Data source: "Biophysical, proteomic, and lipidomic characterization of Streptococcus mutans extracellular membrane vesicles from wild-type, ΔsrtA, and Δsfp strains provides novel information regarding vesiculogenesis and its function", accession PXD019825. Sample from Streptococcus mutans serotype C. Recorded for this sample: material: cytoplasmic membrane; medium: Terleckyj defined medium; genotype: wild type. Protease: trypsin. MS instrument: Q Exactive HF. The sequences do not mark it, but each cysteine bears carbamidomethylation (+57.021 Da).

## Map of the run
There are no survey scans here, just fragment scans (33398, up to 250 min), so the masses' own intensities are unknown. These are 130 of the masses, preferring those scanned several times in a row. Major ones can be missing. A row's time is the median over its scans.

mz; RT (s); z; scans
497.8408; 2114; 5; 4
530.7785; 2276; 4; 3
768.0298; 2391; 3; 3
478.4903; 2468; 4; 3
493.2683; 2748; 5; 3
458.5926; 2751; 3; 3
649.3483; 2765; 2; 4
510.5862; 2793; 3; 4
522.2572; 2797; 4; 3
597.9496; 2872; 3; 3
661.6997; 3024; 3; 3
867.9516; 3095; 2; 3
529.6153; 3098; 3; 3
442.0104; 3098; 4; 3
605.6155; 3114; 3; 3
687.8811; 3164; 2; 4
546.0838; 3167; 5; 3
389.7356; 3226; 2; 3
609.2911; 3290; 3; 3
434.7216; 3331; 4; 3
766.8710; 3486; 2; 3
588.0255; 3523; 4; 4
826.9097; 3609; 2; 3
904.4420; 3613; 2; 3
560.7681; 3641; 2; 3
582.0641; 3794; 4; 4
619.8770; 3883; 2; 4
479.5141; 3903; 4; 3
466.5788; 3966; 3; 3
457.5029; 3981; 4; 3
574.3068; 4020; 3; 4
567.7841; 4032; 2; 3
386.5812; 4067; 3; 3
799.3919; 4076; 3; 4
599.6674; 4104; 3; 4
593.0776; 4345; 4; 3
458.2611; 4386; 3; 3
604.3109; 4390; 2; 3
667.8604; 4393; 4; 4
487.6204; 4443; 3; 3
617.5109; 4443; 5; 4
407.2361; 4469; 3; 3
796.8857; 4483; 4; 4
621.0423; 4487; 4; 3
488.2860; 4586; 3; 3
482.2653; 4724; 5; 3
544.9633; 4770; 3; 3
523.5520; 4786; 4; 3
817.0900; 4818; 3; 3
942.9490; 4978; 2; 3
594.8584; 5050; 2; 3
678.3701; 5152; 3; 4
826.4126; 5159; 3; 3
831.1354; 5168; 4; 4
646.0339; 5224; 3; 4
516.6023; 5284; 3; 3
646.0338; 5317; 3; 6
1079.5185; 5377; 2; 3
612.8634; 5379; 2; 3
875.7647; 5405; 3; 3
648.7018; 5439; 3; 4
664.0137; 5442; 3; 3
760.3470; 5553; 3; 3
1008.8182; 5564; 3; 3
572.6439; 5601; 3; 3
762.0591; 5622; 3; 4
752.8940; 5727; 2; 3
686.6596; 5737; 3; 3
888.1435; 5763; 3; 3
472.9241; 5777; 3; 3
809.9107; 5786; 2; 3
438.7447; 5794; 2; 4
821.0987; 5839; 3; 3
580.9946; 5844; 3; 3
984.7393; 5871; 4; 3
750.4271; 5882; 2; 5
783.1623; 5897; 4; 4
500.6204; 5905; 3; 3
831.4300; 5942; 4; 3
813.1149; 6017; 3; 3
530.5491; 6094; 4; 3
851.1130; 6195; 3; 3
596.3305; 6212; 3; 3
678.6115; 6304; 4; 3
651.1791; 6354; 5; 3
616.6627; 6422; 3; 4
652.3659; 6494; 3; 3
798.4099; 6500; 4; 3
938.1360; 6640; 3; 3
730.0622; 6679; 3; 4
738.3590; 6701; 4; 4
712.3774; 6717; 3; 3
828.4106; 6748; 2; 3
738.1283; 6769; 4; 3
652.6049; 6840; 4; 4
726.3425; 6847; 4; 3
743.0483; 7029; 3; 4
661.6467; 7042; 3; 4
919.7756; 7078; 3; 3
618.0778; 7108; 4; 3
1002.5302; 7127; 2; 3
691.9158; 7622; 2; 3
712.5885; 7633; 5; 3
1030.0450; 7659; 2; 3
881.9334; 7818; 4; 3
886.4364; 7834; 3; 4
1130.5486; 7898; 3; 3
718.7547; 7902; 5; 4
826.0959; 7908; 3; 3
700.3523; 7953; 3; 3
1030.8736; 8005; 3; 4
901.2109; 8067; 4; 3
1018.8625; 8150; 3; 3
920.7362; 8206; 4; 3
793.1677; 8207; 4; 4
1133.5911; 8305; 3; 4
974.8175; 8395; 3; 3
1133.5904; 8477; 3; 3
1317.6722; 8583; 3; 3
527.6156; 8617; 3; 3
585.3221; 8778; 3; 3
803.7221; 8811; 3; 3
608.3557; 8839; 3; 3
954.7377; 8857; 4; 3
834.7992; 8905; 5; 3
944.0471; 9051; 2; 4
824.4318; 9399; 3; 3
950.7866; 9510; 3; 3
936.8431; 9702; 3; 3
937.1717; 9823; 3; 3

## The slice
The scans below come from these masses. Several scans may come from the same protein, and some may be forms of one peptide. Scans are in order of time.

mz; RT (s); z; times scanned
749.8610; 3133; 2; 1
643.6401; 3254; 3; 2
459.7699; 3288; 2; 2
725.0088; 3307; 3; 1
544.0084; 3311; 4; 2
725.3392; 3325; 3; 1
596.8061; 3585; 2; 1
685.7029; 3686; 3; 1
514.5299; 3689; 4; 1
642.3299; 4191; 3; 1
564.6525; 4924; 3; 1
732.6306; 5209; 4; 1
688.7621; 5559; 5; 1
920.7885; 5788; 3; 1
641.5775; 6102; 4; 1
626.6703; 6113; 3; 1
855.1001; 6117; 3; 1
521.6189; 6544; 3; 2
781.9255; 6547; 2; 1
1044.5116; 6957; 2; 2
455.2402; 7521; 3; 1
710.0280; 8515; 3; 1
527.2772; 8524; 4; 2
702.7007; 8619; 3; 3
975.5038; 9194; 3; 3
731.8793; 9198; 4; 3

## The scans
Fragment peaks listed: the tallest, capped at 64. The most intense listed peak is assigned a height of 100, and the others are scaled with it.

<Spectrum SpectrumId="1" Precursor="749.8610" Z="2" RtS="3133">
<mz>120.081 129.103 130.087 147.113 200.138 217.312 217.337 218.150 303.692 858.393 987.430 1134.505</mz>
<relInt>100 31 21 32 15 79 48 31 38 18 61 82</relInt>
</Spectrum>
Annotation: 120.081: imm. F, 129.103: y1-H2O, 130.087: y1-NH3, 147.113: y1, 200.138: y2-H2O, 218.150: y2, 858.393: b7, 987.430: b8, 1134.505: b9
Candidate: SEQREVEEFFAK
Est. probability: 90%
From: Adenylosuccinate lyase (purB, P72478)

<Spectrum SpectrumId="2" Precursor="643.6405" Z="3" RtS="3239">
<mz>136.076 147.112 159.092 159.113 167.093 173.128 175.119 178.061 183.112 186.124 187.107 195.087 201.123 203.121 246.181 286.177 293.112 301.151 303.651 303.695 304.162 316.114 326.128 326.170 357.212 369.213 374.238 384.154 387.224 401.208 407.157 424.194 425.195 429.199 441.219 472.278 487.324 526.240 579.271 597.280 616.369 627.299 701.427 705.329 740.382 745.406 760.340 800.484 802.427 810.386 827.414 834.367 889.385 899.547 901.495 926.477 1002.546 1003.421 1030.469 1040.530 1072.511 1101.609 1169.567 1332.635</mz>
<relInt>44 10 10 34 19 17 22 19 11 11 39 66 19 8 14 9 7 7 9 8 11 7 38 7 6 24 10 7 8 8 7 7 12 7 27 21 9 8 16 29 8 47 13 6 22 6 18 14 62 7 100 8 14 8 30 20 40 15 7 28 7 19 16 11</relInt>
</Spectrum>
Annotation: 136.076: imm. Y, 159.092: imm. W, 167.093: a2, 173.128: internal-VT-CO, 175.119: y1, 183.112: internal-VT-H2O, 195.087: b2, 201.123: internal-VT, 293.112: internal-YE, 301.151: internal-NVS, 304.162: y2, 326.128: b3, 407.157: internal-YEN, 424.194: y3-NH3, 425.195: b4, 441.219: y3, 526.240: b5, 579.271: b6-H2O, 597.280: b6, 627.299: y4, 740.382: y5, 760.340: b7, 810.386: y6-NH3, 827.414: y6, 889.385: b8, 926.477: y7, 1003.421: b9, 1040.530: y8, 1169.567: y9, 1332.635: y10
Candidate: GHMVTAYENVSLWHER
Est. probability: 99%
From: Adenylosuccinate lyase (purB, P72478)
Apparently also in the isolation window: SVVTVGEEIQVK, 2+, precursor 644.36. Ions: 147.112: y1, 187.107: b2, 246.181: y2, 286.177: b3, 374.238: y3, 387.224: b4, 487.324: y4, 616.369: y5, 745.406: y6, 802.427: y7, 901.495: y8, 1002.546: y9, 1101.609: y10

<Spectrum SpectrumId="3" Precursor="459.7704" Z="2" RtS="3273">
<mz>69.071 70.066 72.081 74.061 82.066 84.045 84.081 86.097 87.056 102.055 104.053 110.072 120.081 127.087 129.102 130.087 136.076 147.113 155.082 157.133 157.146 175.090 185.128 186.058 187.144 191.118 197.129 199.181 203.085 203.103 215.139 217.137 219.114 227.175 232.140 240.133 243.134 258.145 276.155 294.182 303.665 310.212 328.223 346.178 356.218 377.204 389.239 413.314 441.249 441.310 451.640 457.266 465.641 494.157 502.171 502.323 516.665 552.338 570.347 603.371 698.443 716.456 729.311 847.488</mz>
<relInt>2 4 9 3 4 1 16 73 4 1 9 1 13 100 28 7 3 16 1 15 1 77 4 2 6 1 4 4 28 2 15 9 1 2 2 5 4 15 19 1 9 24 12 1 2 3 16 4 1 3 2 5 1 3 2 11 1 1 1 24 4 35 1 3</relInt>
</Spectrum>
Annotation: 74.061: imm. T, 84.045: imm. E-H2O, 84.081: imm. K-NH3, 86.097: imm. L/I, 102.055: imm. E, 104.053: imm. M, 129.102: y1-H2O, 130.087: y1-NH3, 147.113: y1, 175.090: a2, 187.144: internal-LT-CO, 197.129: internal-LT-H2O, 199.181: internal-LI-CO, 203.085: b2, 215.139: internal-LT, 227.175: internal-LI, 243.134: internal-IE, 258.145: y2-H2O, 276.155: y2, 310.212: internal-LTL-H2O, 328.223: internal-LTL, 346.178: internal-MLT, 356.218: internal-LIE, 389.239: y3, 441.310: internal-LTLI, 457.266: internal-TLIE, 502.323: y4, 603.371: y5, 698.443: y6-H2O, 716.456: y6, 847.488: y7
Candidate: AMLTLIEK
Est. probability: 99%
From: Adenylosuccinate lyase (purB, P72478)

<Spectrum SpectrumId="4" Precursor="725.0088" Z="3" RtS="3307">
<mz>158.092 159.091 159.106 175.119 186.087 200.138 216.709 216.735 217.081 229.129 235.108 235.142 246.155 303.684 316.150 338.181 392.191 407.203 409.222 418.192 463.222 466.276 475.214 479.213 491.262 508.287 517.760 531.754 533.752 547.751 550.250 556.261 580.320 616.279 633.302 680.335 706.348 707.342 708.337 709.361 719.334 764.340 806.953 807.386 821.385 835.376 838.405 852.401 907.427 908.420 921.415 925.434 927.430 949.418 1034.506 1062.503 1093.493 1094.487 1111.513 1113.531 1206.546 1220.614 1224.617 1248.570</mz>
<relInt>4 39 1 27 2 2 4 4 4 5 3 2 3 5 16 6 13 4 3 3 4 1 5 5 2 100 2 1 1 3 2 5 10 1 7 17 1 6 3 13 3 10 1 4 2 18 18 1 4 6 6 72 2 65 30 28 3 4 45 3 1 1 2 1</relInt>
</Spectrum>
Annotation: 158.092: y1-NH3, 159.091: imm. W, 175.119: y1, 186.087: internal-AN, 217.081: internal-SE, 338.181: y2, 407.203: b3, 418.192: b7++, 463.222: y7++, 466.276: y3, 475.214: b8++, 531.754: b9++, 547.751: y8-NH3++, 556.261: y8++, 580.320: y4, 633.302: b5, 709.361: y5, 719.334: parent-NH3+++, 764.340: b6, 807.386: a7, 821.385: y6-NH3, 835.376: b7, 838.405: y6, 907.427: y7-H2O, 925.434: y7, 949.418: b8, 1034.506: a9, 1062.503: b9, 1094.487: y8-NH3, 1111.513: y8, 1248.570: b10
Candidate: YSRPEMANIWSEENKYR
Est. probability: 99%
From: Adenylosuccinate lyase (purB, P72478)

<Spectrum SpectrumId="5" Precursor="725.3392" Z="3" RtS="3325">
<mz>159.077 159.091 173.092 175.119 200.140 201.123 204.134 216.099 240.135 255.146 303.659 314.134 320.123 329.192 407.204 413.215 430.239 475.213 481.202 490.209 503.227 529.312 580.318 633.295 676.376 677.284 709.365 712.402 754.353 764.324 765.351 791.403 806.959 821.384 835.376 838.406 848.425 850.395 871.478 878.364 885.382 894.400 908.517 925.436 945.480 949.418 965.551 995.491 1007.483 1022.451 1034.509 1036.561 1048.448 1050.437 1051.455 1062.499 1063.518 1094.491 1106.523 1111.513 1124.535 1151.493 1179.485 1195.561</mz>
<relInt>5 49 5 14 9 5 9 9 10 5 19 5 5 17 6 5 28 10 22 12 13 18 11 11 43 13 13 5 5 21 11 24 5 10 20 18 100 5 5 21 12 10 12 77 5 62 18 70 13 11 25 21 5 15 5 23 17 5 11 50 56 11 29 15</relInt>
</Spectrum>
Annotation: 159.091: imm. W, 175.119: y1, 407.204: b3, 475.213: b8++, 580.318: y4, 633.295: b5, 709.365: y5, 821.384: y6-NH3, 835.376: b7, 838.406: y6, 925.436: y7, 949.418: b8, 1034.509: a9, 1062.499: b9, 1094.491: y8-NH3, 1111.513: y8
Candidate: YSRPEMANIWSEENKYR via the M+1 peak
Est. probability: 99%
From: Adenylosuccinate lyase (purB, P72478)

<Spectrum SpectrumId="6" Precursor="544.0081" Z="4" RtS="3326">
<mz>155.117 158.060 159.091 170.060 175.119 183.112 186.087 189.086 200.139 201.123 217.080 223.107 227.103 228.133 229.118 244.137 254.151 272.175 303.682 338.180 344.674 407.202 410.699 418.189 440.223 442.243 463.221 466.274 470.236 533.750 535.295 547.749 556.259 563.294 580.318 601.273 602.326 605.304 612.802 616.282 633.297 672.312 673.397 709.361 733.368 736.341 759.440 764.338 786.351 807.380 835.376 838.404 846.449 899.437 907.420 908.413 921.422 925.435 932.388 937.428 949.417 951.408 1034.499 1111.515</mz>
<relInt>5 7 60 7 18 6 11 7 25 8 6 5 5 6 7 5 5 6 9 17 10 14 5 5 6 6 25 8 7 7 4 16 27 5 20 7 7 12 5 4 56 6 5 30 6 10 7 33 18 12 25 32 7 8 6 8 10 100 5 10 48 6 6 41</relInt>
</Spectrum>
The same neutral mass as scan 4, at another charge and at about the same time. Recurring here: scan 4's y3, y4, y5, y6, y7, y7++, y8 and y8++.
Annotation: 159.091: imm. W, 175.119: y1, 186.087: internal-AN, 189.086: internal-SE-CO, 200.139: internal-NI-CO, 217.080: internal-SE, 223.107: a2, 227.103: internal-PE, 228.133: internal-NI, 338.180: y2, 407.202: b3, 410.699: y6-H2O++, 418.189: b7++, 463.221: y7++, 466.274: y3, 470.236: internal-SRPE, 547.749: y8-NH3++, 556.259: y8++, 563.294: y4-NH3, 580.318: y4, 605.304: a5, 612.802: y9++, 633.297: b5, 709.361: y5, 736.341: a6, 764.338: b6, 807.380: a7, 835.376: b7, 838.404: y6, 907.420: y7-H2O, 908.413: y7-NH3, 921.422: a8, 925.435: y7, 932.388: b8-NH3, 949.417: b8, 1111.515: y8
Candidate: YSRPEMANIWSEENKYR
Est. probability: 99%
From: Adenylosuccinate lyase (purB, P72478)

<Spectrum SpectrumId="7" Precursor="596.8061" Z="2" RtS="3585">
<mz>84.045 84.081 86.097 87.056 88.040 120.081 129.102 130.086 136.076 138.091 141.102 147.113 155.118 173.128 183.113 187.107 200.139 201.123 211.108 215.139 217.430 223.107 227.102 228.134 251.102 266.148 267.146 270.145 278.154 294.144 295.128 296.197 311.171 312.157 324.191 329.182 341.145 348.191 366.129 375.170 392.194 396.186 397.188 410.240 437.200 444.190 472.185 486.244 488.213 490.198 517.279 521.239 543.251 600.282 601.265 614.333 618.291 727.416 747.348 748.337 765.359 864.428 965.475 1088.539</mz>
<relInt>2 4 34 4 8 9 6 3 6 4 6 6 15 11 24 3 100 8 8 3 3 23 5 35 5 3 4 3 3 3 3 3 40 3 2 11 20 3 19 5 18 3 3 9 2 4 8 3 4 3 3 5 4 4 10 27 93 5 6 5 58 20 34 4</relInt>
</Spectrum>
Annotation: 84.045: imm. E-H2O, 84.081: imm. K-NH3, 86.097: imm. L/I, 87.056: a1, 120.081: imm. F, 129.102: y1-H2O, 130.086: y1-NH3, 147.113: y1, 173.128: internal-TV-CO, 183.113: internal-TV-H2O, 200.139: a2, 201.123: internal-TV, 211.108: b2-NH3, 215.139: internal-LT, 227.102: internal-PE, 228.134: b2, 278.154: y2, 311.171: b3-H2O, 312.157: b3-NH3, 329.182: b3, 341.145: internal-PEN, 348.191: internal-TVF, 375.170: y3-NH3, 392.194: y3, 410.240: b4-H2O, 472.185: internal-PENM, 488.213: internal-FPEN, 521.239: y4, 600.282: y5-H2O, 601.265: y5-NH3, 618.291: y5, 747.348: y6-H2O, 748.337: y6-NH3, 765.359: y6, 864.428: y7, 965.475: y8
Candidate: NLTVFPENMK
Est. probability: 99%
From: Adenylosuccinate lyase (purB, P72478)
Apparently also in the isolation window: SYDVLPPAMAK, 2+, precursor 596.31. Ions: 251.102: b2, 366.129: b3, 517.279: y5, 614.333: y6, 727.416: y7

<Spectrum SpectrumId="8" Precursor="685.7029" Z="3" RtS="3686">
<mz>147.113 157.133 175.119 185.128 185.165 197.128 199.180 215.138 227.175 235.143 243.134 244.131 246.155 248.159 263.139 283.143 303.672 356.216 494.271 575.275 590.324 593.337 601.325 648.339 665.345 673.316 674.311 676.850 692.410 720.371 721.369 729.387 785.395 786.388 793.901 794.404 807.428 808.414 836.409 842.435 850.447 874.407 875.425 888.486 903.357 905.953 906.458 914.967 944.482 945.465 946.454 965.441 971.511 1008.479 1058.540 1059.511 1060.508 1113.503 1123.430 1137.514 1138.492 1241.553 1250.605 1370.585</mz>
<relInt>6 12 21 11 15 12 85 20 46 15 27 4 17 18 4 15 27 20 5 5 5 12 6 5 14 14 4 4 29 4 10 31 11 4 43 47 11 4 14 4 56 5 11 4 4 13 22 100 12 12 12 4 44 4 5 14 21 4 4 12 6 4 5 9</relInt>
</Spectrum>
Annotation: 175.119: y1, 199.180: a2, 215.138: internal-LE-CO, 227.175: b2, 243.134: internal-LE, 356.216: b3, 494.271: y4, 593.337: y5, 601.325: y10++, 665.345: y11++, 692.410: y6, 720.371: y12-H2O++, 729.387: y12++, 785.395: y13-NH3++, 793.901: y13++, 794.404: y13++ isotope, 807.428: y7, 808.414: b14-NH3++, 850.447: y14++, 905.953: y15-H2O++, 906.458: y15-NH3++, 914.967: y15++, 944.482: y8, 971.511: y16++
Candidate: ILEIEQQTRHDVVAFTR
Est. probability: 99%
From: Adenylosuccinate lyase (purB, P72478)

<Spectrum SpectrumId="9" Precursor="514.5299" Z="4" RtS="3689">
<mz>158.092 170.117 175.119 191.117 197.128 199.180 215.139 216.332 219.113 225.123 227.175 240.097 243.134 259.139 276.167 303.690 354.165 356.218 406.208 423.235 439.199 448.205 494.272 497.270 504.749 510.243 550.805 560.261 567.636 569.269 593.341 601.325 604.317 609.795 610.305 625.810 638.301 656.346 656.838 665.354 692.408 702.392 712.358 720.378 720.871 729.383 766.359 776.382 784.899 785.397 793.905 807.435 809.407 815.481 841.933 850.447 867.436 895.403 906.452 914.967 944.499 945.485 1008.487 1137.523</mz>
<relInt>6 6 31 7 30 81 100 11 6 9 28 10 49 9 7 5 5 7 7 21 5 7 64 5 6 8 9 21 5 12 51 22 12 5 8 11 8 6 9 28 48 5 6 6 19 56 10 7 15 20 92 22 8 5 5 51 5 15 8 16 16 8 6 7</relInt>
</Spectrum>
The same neutral mass as scan 8, in a different charge state and at about the same time. The peaks in common include that scan's y7, y8, y10++, y11++, y12++, y13++, y14++ and y15++.
Annotation: 158.092: y1-NH3, 175.119: y1, 191.117: internal-AF-CO, 199.180: a2, 215.139: internal-LE-CO, 219.113: internal-AF, 225.123: internal-LE-H2O, 227.175: b2, 243.134: internal-LE, 259.139: y2-NH3, 276.167: y2, 356.218: b3, 406.208: y3-NH3, 423.235: y3, 494.272: y4, 510.243: internal-TRHD, 550.805: y9++, 593.341: y5, 601.325: y10++, 656.346: y11-H2O++, 656.838: y11-NH3++, 665.354: y11++, 692.408: y6, 720.378: y12-H2O++, 720.871: y12-NH3++, 729.383: y12++, 784.899: y13-H2O++, 785.397: y13-NH3++, 793.905: y13++, 807.435: y7, 841.933: y14-NH3++, 850.447: y14++, 906.452: y15-NH3++, 914.967: y15++, 944.499: y8
Candidate: ILEIEQQTRHDVVAFTR
Est. probability: 99%
From: Adenylosuccinate lyase (purB, P72478)

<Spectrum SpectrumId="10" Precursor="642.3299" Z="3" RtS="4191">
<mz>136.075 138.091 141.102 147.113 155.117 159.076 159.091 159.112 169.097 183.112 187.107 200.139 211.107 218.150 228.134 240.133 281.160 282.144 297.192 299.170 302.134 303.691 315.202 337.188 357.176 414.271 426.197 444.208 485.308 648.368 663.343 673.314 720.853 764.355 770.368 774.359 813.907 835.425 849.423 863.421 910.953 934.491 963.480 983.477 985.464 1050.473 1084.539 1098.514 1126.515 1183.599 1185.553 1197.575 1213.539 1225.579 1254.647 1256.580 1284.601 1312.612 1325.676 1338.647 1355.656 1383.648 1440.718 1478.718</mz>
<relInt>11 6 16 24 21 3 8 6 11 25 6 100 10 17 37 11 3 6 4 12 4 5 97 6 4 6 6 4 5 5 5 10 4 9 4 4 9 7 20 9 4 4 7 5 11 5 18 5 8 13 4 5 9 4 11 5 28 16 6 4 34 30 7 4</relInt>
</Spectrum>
Annotation: 147.113: y1, 183.112: y3++, 200.139: y2-H2O, 218.150: y2, 281.160: b3-H2O, 282.144: b3-NH3, 299.170: b3, 770.368: y6, 813.907: y13++
Candidate: GLQKSEQREVEEFFAK
Est. probability: 90%
From: Adenylosuccinate lyase (purB, P72478)

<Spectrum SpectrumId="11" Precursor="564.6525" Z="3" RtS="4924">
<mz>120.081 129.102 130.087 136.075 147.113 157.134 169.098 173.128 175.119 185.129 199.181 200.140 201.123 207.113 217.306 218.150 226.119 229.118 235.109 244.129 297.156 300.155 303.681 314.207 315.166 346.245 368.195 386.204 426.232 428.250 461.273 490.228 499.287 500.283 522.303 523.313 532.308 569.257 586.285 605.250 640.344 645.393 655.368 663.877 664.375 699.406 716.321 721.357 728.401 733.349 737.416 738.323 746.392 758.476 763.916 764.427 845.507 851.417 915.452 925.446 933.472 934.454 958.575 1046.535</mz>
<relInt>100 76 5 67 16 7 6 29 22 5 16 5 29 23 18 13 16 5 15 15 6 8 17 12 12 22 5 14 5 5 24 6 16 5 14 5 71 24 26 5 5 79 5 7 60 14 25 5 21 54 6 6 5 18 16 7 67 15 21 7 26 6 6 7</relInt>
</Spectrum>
Annotation: 120.081: imm. F, 129.102: y1-H2O, 130.087: y1-NH3, 147.113: y1, 157.134: internal-IA-CO, 185.129: internal-IA, 200.140: y2-H2O, 201.123: y2-NH3, 218.150: y2, 226.119: b2-H2O, 229.118: internal-DL, 244.129: b2, 300.155: internal-IAD, 314.207: internal-LSI, 315.166: internal-ADK, 346.245: y3, 386.204: internal-ADKA, 428.250: internal-IADK, 461.273: y4, 490.228: internal-LDNF, 532.308: y5, 569.257: b5-NH3, 586.285: b5, 645.393: y6, 716.321: b6-NH3, 728.401: b13-H2O++, 733.349: b6, 758.476: y7, 763.916: b14-H2O++, 845.507: y8, 915.452: b8-H2O, 933.472: b8
Candidate: KDLDNFLSIIADKAK via the M+1 peak
Est. probability: 99%
From: Adenylosuccinate lyase (purB, P72478)

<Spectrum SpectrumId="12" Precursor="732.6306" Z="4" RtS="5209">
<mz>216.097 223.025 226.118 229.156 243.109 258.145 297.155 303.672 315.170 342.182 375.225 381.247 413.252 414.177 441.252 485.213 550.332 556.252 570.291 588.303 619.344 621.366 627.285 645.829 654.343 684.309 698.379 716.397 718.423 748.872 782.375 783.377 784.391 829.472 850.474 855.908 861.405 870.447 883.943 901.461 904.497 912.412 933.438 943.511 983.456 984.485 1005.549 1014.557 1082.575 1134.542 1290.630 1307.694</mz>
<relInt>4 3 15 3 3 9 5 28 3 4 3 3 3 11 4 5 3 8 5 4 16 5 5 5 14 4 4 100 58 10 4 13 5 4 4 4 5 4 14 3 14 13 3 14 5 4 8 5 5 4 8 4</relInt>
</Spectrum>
Annotation: 216.097: internal-SGA, 243.109: b4++, 258.145: y2-H2O, 342.182: internal-PPF, 375.225: y3, 414.177: b3, 485.213: b4, 556.252: b5, 570.291: internal-PPFVE, 619.344: y5, 627.285: b6, 684.309: b7, 698.379: y6-H2O, 716.397: y6, 748.872: b16++, 783.377: b8, 829.472: y7, 883.943: b19++, 912.412: b9, 943.511: y8, 983.456: b10, 984.485: b21-NH3++, 1014.557: y9
Candidate: FEHAAAGVEAGKISGAVGNFANIPPFVEK
Est. probability: 99%
From: Adenylosuccinate lyase (purB, P72478)

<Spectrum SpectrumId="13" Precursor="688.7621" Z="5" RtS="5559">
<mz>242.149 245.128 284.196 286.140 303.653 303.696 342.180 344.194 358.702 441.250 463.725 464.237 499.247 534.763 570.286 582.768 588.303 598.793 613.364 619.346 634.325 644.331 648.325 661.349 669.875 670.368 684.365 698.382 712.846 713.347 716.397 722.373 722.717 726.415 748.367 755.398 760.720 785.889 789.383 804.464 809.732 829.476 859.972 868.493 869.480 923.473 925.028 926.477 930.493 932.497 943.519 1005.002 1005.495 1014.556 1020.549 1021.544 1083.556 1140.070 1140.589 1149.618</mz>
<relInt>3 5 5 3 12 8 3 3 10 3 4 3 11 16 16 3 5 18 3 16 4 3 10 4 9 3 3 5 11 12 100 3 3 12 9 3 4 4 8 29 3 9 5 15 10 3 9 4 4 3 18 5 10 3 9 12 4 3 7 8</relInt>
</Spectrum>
Relative to scan 12, the neutral mass is about 512.28 Da heavier. The peaks in common include that scan's y5, y6, y7, y8 and y9. Moved by the same mass, divided by the ion's charge: that scan's b4++ to 499.247 (b8++ here), b16++ to 1005.002 (b20++ here), b19++ to 1140.070 (b23++ here).
Annotation: 245.128: internal-PF, 286.140: internal-GVE, 342.180: internal-PPF, 344.194: internal-PFV, 358.702: y6++, 441.250: internal-PPFV, 463.725: b7++, 499.247: b8++, 534.763: b9++, 570.286: b10++, 598.793: b11++, 619.346: y5, 648.325: b12++, 698.382: y6-H2O, 712.846: b13++, 713.347: b13++ isotope, 716.397: y6, 722.373: b22+++, 748.367: b14++, 789.383: b6, 829.476: y7, 943.519: y8, 1005.002: b20++, 1005.495: b20++ isotope, 1014.556: y9, 1140.070: b23++
Candidate: NIERFEHAAAGVEAGKISGAVGNFANIPPFVEK
Est. probability: 99%
From: Adenylosuccinate lyase (purB, P72478)

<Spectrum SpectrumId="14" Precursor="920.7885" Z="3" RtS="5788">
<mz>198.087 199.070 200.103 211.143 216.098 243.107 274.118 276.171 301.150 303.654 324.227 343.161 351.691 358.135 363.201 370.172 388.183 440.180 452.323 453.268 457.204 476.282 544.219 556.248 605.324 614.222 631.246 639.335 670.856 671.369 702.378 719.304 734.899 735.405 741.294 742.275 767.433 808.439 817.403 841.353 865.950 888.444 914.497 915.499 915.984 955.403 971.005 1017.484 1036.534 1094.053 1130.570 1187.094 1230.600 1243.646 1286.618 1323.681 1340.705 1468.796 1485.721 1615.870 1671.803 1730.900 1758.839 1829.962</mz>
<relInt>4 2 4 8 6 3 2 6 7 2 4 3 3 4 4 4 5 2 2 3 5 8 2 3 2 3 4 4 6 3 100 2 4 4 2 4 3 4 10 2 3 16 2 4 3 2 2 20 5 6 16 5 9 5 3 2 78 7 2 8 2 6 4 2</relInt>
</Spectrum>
Annotation: 198.087: internal-QS-H2O, 200.103: internal-AQ, 211.143: internal-PL, 216.098: internal-QS, 243.107: internal-NQ, 274.118: internal-SW, 276.171: internal-FK, 301.150: b3, 324.227: internal-PLL, 343.161: internal-QVD, 351.691: y6++, 358.135: internal-DNQ, 363.201: y3, 370.172: b4-H2O, 388.183: b4, 452.323: internal-KPLL, 453.268: internal-PLLE, 457.204: internal-DNQV, 476.282: y4, 544.219: internal-WDNQ, 556.248: b5-H2O, 605.324: y5, 639.335: internal-PLLEAD, 670.856: y12++, 702.378: y6, 734.899: y13++, 735.405: y13++ isotope, 808.439: y14++, 817.403: y7, 865.950: y15++, 888.444: y8, 971.005: y17-NH3++, 1017.484: y9, 1036.534: y18++, 1094.053: y19++, 1130.570: y10, 1187.094: y20++, 1230.600: y21++, 1243.646: y11, 1323.681: y12-NH3, 1340.705: y12, 1468.796: y13, 1615.870: y14, 1730.900: y15, 1829.962: y16
Candidate: TAQSWDNQVDFKPLLEADPEITSR
Est. probability: 99%
From: Adenylosuccinate lyase (purB, P72478)

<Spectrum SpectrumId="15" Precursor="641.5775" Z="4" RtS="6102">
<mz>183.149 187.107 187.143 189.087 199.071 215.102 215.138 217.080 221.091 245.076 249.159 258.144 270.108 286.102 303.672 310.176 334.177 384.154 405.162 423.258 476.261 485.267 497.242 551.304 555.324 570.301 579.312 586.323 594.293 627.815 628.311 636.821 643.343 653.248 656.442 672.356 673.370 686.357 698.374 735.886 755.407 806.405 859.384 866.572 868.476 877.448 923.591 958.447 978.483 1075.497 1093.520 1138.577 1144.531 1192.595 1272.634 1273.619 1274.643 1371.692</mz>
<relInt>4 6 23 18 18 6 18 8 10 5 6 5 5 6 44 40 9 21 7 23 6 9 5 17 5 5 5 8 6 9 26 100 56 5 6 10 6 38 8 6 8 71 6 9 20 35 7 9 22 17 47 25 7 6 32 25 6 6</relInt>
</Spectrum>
Annotation: 187.107: internal-DV-CO, 187.143: internal-LT-CO, 189.087: internal-TS, 199.071: internal-TD-H2O, 215.102: internal-DV, 215.138: internal-LT, 217.080: internal-TD, 221.091: internal-YG, 310.176: y2, 334.177: internal-GYL, 384.154: internal-YGY, 405.162: internal-TSTD, 423.258: y3, 476.261: b8-H2O++, 485.267: b8++, 551.304: b4, 570.301: b10-H2O++, 579.312: b10++, 586.323: y4, 627.815: b11-H2O++, 628.311: b11-NH3++, 636.821: b11++, 643.343: y5, 686.357: b12++, 698.374: b5, 735.886: b13++, 755.407: b6, 806.405: y6, 868.476: b7, 877.448: y7, 978.483: y8, 1075.497: y9-H2O, 1093.520: y9, 1192.595: y10, 1272.634: b11, 1274.643: y11-NH3, 1371.692: b12
Candidate: KWVHFGLTSTDVVDTAYGYLYK
Est. probability: 99%
From: Adenylosuccinate lyase (purB, P72478)

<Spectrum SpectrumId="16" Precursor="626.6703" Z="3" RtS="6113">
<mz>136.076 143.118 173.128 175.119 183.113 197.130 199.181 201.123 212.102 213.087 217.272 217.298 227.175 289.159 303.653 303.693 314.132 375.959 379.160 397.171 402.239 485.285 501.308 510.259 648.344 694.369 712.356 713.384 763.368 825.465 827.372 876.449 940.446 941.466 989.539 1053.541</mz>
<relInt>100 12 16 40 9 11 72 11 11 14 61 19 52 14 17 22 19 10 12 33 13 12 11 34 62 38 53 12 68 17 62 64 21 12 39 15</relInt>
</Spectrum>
Annotation: 136.076: imm. Y, 175.119: y1, 199.181: a2, 213.087: internal-PD, 227.175: b2, 289.159: y2, 314.132: internal-PDT, 402.239: y3, 485.285: y4-CH4SO, 648.344: y5-CH4SO, 694.369: b7-H2O, 712.356: y5, 763.368: y6-CH4SO, 825.465: b8, 827.372: y6, 940.446: y7, 989.539: y8-CH4SO, 1053.541: y8
Candidate: IIAPDTTILIDYM(ox)LNR
Est. probability: 99%
From: Adenylosuccinate lyase (purB, P72478)

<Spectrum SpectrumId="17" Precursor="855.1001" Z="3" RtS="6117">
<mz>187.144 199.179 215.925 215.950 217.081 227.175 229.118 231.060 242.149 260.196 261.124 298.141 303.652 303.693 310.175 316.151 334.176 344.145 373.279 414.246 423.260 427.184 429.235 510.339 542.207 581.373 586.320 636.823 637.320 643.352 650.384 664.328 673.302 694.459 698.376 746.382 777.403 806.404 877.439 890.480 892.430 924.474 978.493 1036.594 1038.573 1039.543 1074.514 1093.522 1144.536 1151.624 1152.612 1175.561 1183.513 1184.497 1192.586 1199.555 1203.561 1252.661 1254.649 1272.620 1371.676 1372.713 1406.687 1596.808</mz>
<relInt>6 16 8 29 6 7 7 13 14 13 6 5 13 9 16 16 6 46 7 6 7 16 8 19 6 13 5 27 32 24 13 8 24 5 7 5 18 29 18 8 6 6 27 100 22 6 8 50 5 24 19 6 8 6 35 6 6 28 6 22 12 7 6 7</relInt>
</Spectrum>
The same neutral mass as scan 15, in a different charge state and at about the same time. Recurring here: scan 15's y3, y4, y5, y6, y7, y8, y9 and y10.
Annotation: 298.141: internal-TDV-H2O, 310.175: y2, 316.151: internal-TDV, 334.176: internal-GYL, 414.246: b3, 423.260: y3, 586.320: y4, 636.823: b11++, 637.320: y11-H2O++, 643.352: y5, 698.376: b5, 806.404: y6, 877.439: y7, 924.474: y17-H2O++, 978.493: y8, 1038.573: b9-H2O, 1039.543: b9-NH3, 1093.522: y9, 1175.561: y10-NH3, 1192.586: y10, 1254.649: b11-H2O, 1272.620: b11, 1406.687: y12
Candidate: KWVHFGLTSTDVVDTAYGYLYK
Est. probability: 99%
From: Adenylosuccinate lyase (purB, P72478)

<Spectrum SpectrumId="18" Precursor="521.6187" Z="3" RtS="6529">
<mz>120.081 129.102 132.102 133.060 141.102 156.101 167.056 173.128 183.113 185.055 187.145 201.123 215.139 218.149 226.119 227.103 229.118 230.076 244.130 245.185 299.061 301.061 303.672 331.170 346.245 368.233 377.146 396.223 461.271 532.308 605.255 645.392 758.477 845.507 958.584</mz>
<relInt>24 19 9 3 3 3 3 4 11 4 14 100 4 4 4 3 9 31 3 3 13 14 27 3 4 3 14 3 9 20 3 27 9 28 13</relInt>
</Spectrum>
Annotation: 120.081: imm. F, 129.102: y1-H2O, 201.123: a2, 218.149: y2, 229.118: b2, 230.076: internal-DN, 244.130: internal-DK, 346.245: y3, 377.146: internal-DNF, 461.271: y4, 532.308: y5, 605.255: b5, 645.392: y6, 758.477: y7, 845.507: y8, 958.584: y9
Candidate: DLDNFLSIIADKAK
Est. probability: 99%
From: Adenylosuccinate lyase (purB, P72478)

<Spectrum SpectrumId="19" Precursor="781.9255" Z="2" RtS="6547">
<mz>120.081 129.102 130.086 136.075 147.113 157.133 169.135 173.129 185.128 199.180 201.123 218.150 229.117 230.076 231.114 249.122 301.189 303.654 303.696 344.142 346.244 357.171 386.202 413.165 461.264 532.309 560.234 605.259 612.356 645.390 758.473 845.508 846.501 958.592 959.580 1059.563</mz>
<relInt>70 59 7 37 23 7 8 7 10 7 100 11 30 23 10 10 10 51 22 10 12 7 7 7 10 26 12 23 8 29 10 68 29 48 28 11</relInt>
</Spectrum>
The same neutral mass as scan 18, at another charge and at about the same time. The peaks in common include that scan's y2, y3, y4, y5, y6, y7, y8 and y9.
Annotation: 120.081: imm. F, 129.102: y1-H2O, 130.086: y1-NH3, 147.113: y1, 157.133: internal-IA-CO, 185.128: internal-IA, 201.123: a2, 218.150: y2, 229.117: b2, 230.076: internal-DN, 344.142: b3, 346.244: y3, 386.202: internal-ADKA, 461.264: y4, 532.309: y5, 605.259: b5, 645.390: y6, 758.473: y7, 845.508: y8, 958.592: y9
Candidate: DLDNFLSIIADKAK
Est. probability: 99%
From: Adenylosuccinate lyase (purB, P72478)

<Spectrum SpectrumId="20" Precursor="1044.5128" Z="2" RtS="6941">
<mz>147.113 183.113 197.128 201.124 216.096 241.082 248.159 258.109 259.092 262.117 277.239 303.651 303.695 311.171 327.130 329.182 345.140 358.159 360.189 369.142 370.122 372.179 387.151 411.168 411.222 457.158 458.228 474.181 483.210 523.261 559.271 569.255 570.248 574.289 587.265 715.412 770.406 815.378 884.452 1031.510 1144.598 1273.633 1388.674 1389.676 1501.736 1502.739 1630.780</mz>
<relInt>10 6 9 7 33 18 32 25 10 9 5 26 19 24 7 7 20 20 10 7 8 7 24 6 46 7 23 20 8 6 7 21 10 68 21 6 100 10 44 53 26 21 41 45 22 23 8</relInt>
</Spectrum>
Annotation: 147.113: y1, 183.113: b2-H2O, 197.128: internal-PV, 201.124: b2, 216.096: internal-SQ, 241.082: internal-EE-H2O, 248.159: y2, 258.109: internal-QE, 259.092: internal-EE, 262.117: internal-FN, 311.171: b3-H2O, 327.130: internal-YY, 329.182: b3, 345.140: internal-SQE, 358.159: internal-EID, 360.189: internal-PVY, 369.142: internal-QEE-H2O, 387.151: internal-QEE, 411.222: y3, 458.228: b4, 474.181: internal-SQEE, 559.271: a5, 569.255: b5-H2O, 570.248: b5-NH3, 574.289: y4, 587.265: b5, 770.406: y6, 815.378: b7, 884.452: y7, 1031.510: y8, 1144.598: y9, 1273.633: y10, 1388.674: y11, 1389.676: y11 isotope, 1501.736: y12, 1502.739: y12 isotope, 1630.780: y13
Candidate: LSQEEIDEIFNPVYYTK
Est. probability: 99%
From: Adenylosuccinate lyase (purB, P72478)

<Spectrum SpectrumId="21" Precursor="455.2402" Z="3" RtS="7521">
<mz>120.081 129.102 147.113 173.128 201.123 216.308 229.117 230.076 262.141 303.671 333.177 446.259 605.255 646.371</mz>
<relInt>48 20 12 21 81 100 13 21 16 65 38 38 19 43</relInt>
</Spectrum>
Relative to scan 18, this peptide measures about 199.14 Da lighter. Recurring here: scan 18's b2 and b5. Moved by the same mass: that scan's y3 to 147.113 (y1 here), y4 to 262.141 (y2 here), y5 to 333.177 (y3 here), y6 to 446.259 (y4 here), y8 to 646.371 (y6 here).
Annotation: 120.081: imm. F, 129.102: y1-H2O, 147.113: y1, 201.123: a2, 229.117: b2, 230.076: internal-DN, 262.141: y2, 333.177: y3, 446.259: y4, 605.255: b5, 646.371: y6
Candidate: DLDNFLSIIADK
Est. probability: 99%
From: Adenylosuccinate lyase (purB, P72478)

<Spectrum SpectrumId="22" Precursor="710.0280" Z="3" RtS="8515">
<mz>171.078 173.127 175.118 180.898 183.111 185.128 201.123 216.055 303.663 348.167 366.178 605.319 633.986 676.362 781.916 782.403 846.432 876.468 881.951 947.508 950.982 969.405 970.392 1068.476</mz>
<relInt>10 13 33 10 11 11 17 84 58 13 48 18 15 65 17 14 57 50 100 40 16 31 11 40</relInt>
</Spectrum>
Annotation: 175.118: y1, 185.128: internal-LA, 201.123: a2, 348.167: b3-H2O, 366.178: b3, 605.319: y5, 633.986: y17+++, 676.362: y6, 846.432: y15++, 876.468: y8, 881.951: y16++, 947.508: y9, 969.405: b8, 1068.476: b9
Candidate: DLHAEYFAVLASIATSIER + a sodium ion in place of a proton (+21.982 Da) (site open)
Est. probability: 90%
From: Adenylosuccinate lyase (purB, P72478)

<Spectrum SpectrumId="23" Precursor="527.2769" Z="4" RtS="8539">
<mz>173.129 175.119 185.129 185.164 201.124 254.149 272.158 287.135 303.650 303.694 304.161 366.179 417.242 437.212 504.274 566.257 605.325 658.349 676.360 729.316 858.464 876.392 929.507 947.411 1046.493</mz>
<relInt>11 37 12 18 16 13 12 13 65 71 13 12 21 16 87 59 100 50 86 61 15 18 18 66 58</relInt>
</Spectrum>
Compared with scan 22, this peptide measures about 21.98 Da lighter. Shared peaks include that scan's b3, y1, y5 and y6. Moved by the same mass: scan 22's b8 to 947.411, b9 to 1046.493.
Annotation: 175.119: y1, 185.129: internal-LA, 201.124: a2, 254.149: internal-LAS-H2O, 272.158: internal-LAS, 287.135: y2-NH3, 304.161: y2, 366.179: b3, 417.242: y3, 437.212: b4, 504.274: y4, 566.257: b5, 605.325: y5, 658.349: y6-H2O, 676.360: y6, 729.316: b6, 858.464: y8-H2O, 876.392: b7, 929.507: y9-H2O, 947.411: b8, 1046.493: b9
Candidate: DLHAEYFAVLASIATSIER
Est. probability: 99%
From: Adenylosuccinate lyase (purB, P72478)

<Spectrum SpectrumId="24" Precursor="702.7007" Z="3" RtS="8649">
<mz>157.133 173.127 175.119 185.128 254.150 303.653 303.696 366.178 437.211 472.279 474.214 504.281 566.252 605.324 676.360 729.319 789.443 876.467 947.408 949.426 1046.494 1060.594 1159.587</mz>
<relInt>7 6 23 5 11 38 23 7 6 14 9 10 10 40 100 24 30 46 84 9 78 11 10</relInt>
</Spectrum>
The same neutral mass as scan 23, at another charge, but 2 min later. The peaks in common include scan 23's b5, b6, b8, b9, y1, y4, y5 and y6.
Annotation: 157.133: internal-LA-CO, 175.119: y1, 185.128: internal-LA, 366.178: b3, 437.211: b4, 474.214: b8++, 504.281: y4, 566.252: b5, 605.324: y5, 676.360: y6, 729.319: b6, 789.443: y7, 876.467: y8, 947.408: b8, 1046.494: b9, 1060.594: y10, 1159.587: b10
Candidate: DLHAEYFAVLASIATSIER
Est. probability: 99%
From: Adenylosuccinate lyase (purB, P72478)

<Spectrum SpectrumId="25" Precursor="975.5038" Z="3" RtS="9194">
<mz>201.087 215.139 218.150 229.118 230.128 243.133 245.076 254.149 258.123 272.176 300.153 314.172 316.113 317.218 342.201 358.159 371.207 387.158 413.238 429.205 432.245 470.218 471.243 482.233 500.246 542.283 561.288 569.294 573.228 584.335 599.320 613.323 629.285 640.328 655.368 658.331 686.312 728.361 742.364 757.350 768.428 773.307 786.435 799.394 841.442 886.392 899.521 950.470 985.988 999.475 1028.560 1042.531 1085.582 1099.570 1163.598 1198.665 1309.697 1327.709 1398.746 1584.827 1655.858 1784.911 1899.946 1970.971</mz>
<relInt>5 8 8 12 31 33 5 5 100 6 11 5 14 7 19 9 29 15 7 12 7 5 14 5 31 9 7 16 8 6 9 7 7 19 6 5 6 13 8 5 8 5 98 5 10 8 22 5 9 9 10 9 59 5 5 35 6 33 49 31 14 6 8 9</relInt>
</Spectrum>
Annotation: 201.087: internal-EA, 215.139: internal-LE-CO, 218.150: y2, 229.118: internal-EV, 230.128: a2, 243.133: internal-LE, 245.076: internal-DE, 258.123: b2, 300.153: internal-LAD, 314.172: internal-AEL, 316.113: internal-ADE, 317.218: y3, 342.201: internal-LEV, 358.159: internal-EVE, 371.207: b3, 413.238: internal-ILAD, 432.245: y4, 471.243: internal-LEVE, 500.246: b4, 561.288: y5, 569.294: internal-PKEDV, 599.320: b5, 640.328: internal-PKEDVA, 728.361: b6, 768.428: y7-H2O, 786.435: y7, 841.442: b7, 899.521: y8, 950.470: y17++, 985.988: y18++, 1028.560: y9, 1042.531: y19++, 1085.582: y10, 1163.598: y21++, 1198.665: y11, 1309.697: y12-H2O, 1327.709: y12, 1398.746: y13, 1584.827: y14, 1655.858: y15, 1784.911: y16, 1899.946: y17, 1970.971: y18
Candidate: AWLEVEILADEAWAELGEIPKEDVAK
Est. probability: 99%
From: Adenylosuccinate lyase (purB, P72478)

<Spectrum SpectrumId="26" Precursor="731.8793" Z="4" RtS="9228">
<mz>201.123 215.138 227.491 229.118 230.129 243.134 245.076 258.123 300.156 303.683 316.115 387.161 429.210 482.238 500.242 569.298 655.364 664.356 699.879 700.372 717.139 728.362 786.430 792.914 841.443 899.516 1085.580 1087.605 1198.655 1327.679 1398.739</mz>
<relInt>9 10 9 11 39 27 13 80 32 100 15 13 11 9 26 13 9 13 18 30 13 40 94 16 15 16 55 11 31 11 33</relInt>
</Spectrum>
The same neutral mass as scan 25, in a different charge state. Shared peaks include that scan's b4, b6, b7, y7, y8, y10, y11 and y13.
Annotation: 201.123: y2-NH3, 215.138: internal-LE-CO, 229.118: internal-EV, 230.129: a2, 243.134: internal-LE, 245.076: internal-DE, 258.123: b2, 300.156: internal-LAD, 316.115: internal-ADE, 429.210: internal-WLE, 482.238: b4-H2O, 500.242: b4, 664.356: y12++, 699.879: y13++, 728.362: b6, 786.430: y7, 792.914: y14++, 841.443: b7, 899.516: y8, 1085.580: y10, 1198.655: y11, 1398.739: y13
Candidate: AWLEVEILADEAWAELGEIPKEDVAK
Est. probability: 90%
From: Adenylosuccinate lyase (purB, P72478)

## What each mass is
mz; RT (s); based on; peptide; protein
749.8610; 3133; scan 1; SEQREVEEFFAK; purB
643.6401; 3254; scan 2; GHMVTAYENVSLWHER; purB
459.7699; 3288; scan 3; AMLTLIEK; purB
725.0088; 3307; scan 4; YSRPEMANIWSEENKYR; purB
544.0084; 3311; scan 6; YSRPEMANIWSEENKYR; purB
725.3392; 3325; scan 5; YSRPEMANIWSEENKYR via the M+1 peak; purB
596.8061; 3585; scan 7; NLTVFPENMK; purB
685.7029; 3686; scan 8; ILEIEQQTRHDVVAFTR; purB
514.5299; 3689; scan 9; ILEIEQQTRHDVVAFTR; purB
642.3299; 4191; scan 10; GLQKSEQREVEEFFAK; purB
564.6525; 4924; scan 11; KDLDNFLSIIADKAK via the M+1 peak; purB
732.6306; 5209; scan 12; FEHAAAGVEAGKISGAVGNFANIPPFVEK; purB
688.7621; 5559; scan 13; NIERFEHAAAGVEAGKISGAVGNFANIPPFVEK; purB
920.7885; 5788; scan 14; TAQSWDNQVDFKPLLEADPEITSR; purB
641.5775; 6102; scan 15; KWVHFGLTSTDVVDTAYGYLYK; purB
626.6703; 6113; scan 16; IIAPDTTILIDYM(ox)LNR; purB
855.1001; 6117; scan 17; KWVHFGLTSTDVVDTAYGYLYK; purB
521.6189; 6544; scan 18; DLDNFLSIIADKAK; purB
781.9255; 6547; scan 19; DLDNFLSIIADKAK; purB
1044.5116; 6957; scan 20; LSQEEIDEIFNPVYYTK; purB
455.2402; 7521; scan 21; DLDNFLSIIADK; purB
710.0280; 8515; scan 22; DLHAEYFAVLASIATSIER plus a sodium ion in place of a proton (+21.982 Da), site not determined; purB
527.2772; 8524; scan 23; DLHAEYFAVLASIATSIER; purB
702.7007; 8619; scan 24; DLHAEYFAVLASIATSIER; purB
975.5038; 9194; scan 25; AWLEVEILADEAWAELGEIPKEDVAK; purB
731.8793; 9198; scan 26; AWLEVEILADEAWAELGEIPKEDVAK; purB

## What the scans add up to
- Scans 1, 2, 3, 4, 5, 6, 7, 8, 9, 10, 11, 12, 13, 14, 15, 16, 17, 18, 19, 20, 21, 22, 23, 24, 25 and 26: 18 peptides of Adenylosuccinate lyase (purB, P72478). These scans cover residues 5-47, 59-75, 86-107, 115-129, 164-196, 217-235, 242-257, 286-301, 311-326, 333-342, 357-364 and 379-419 of its 432 residues.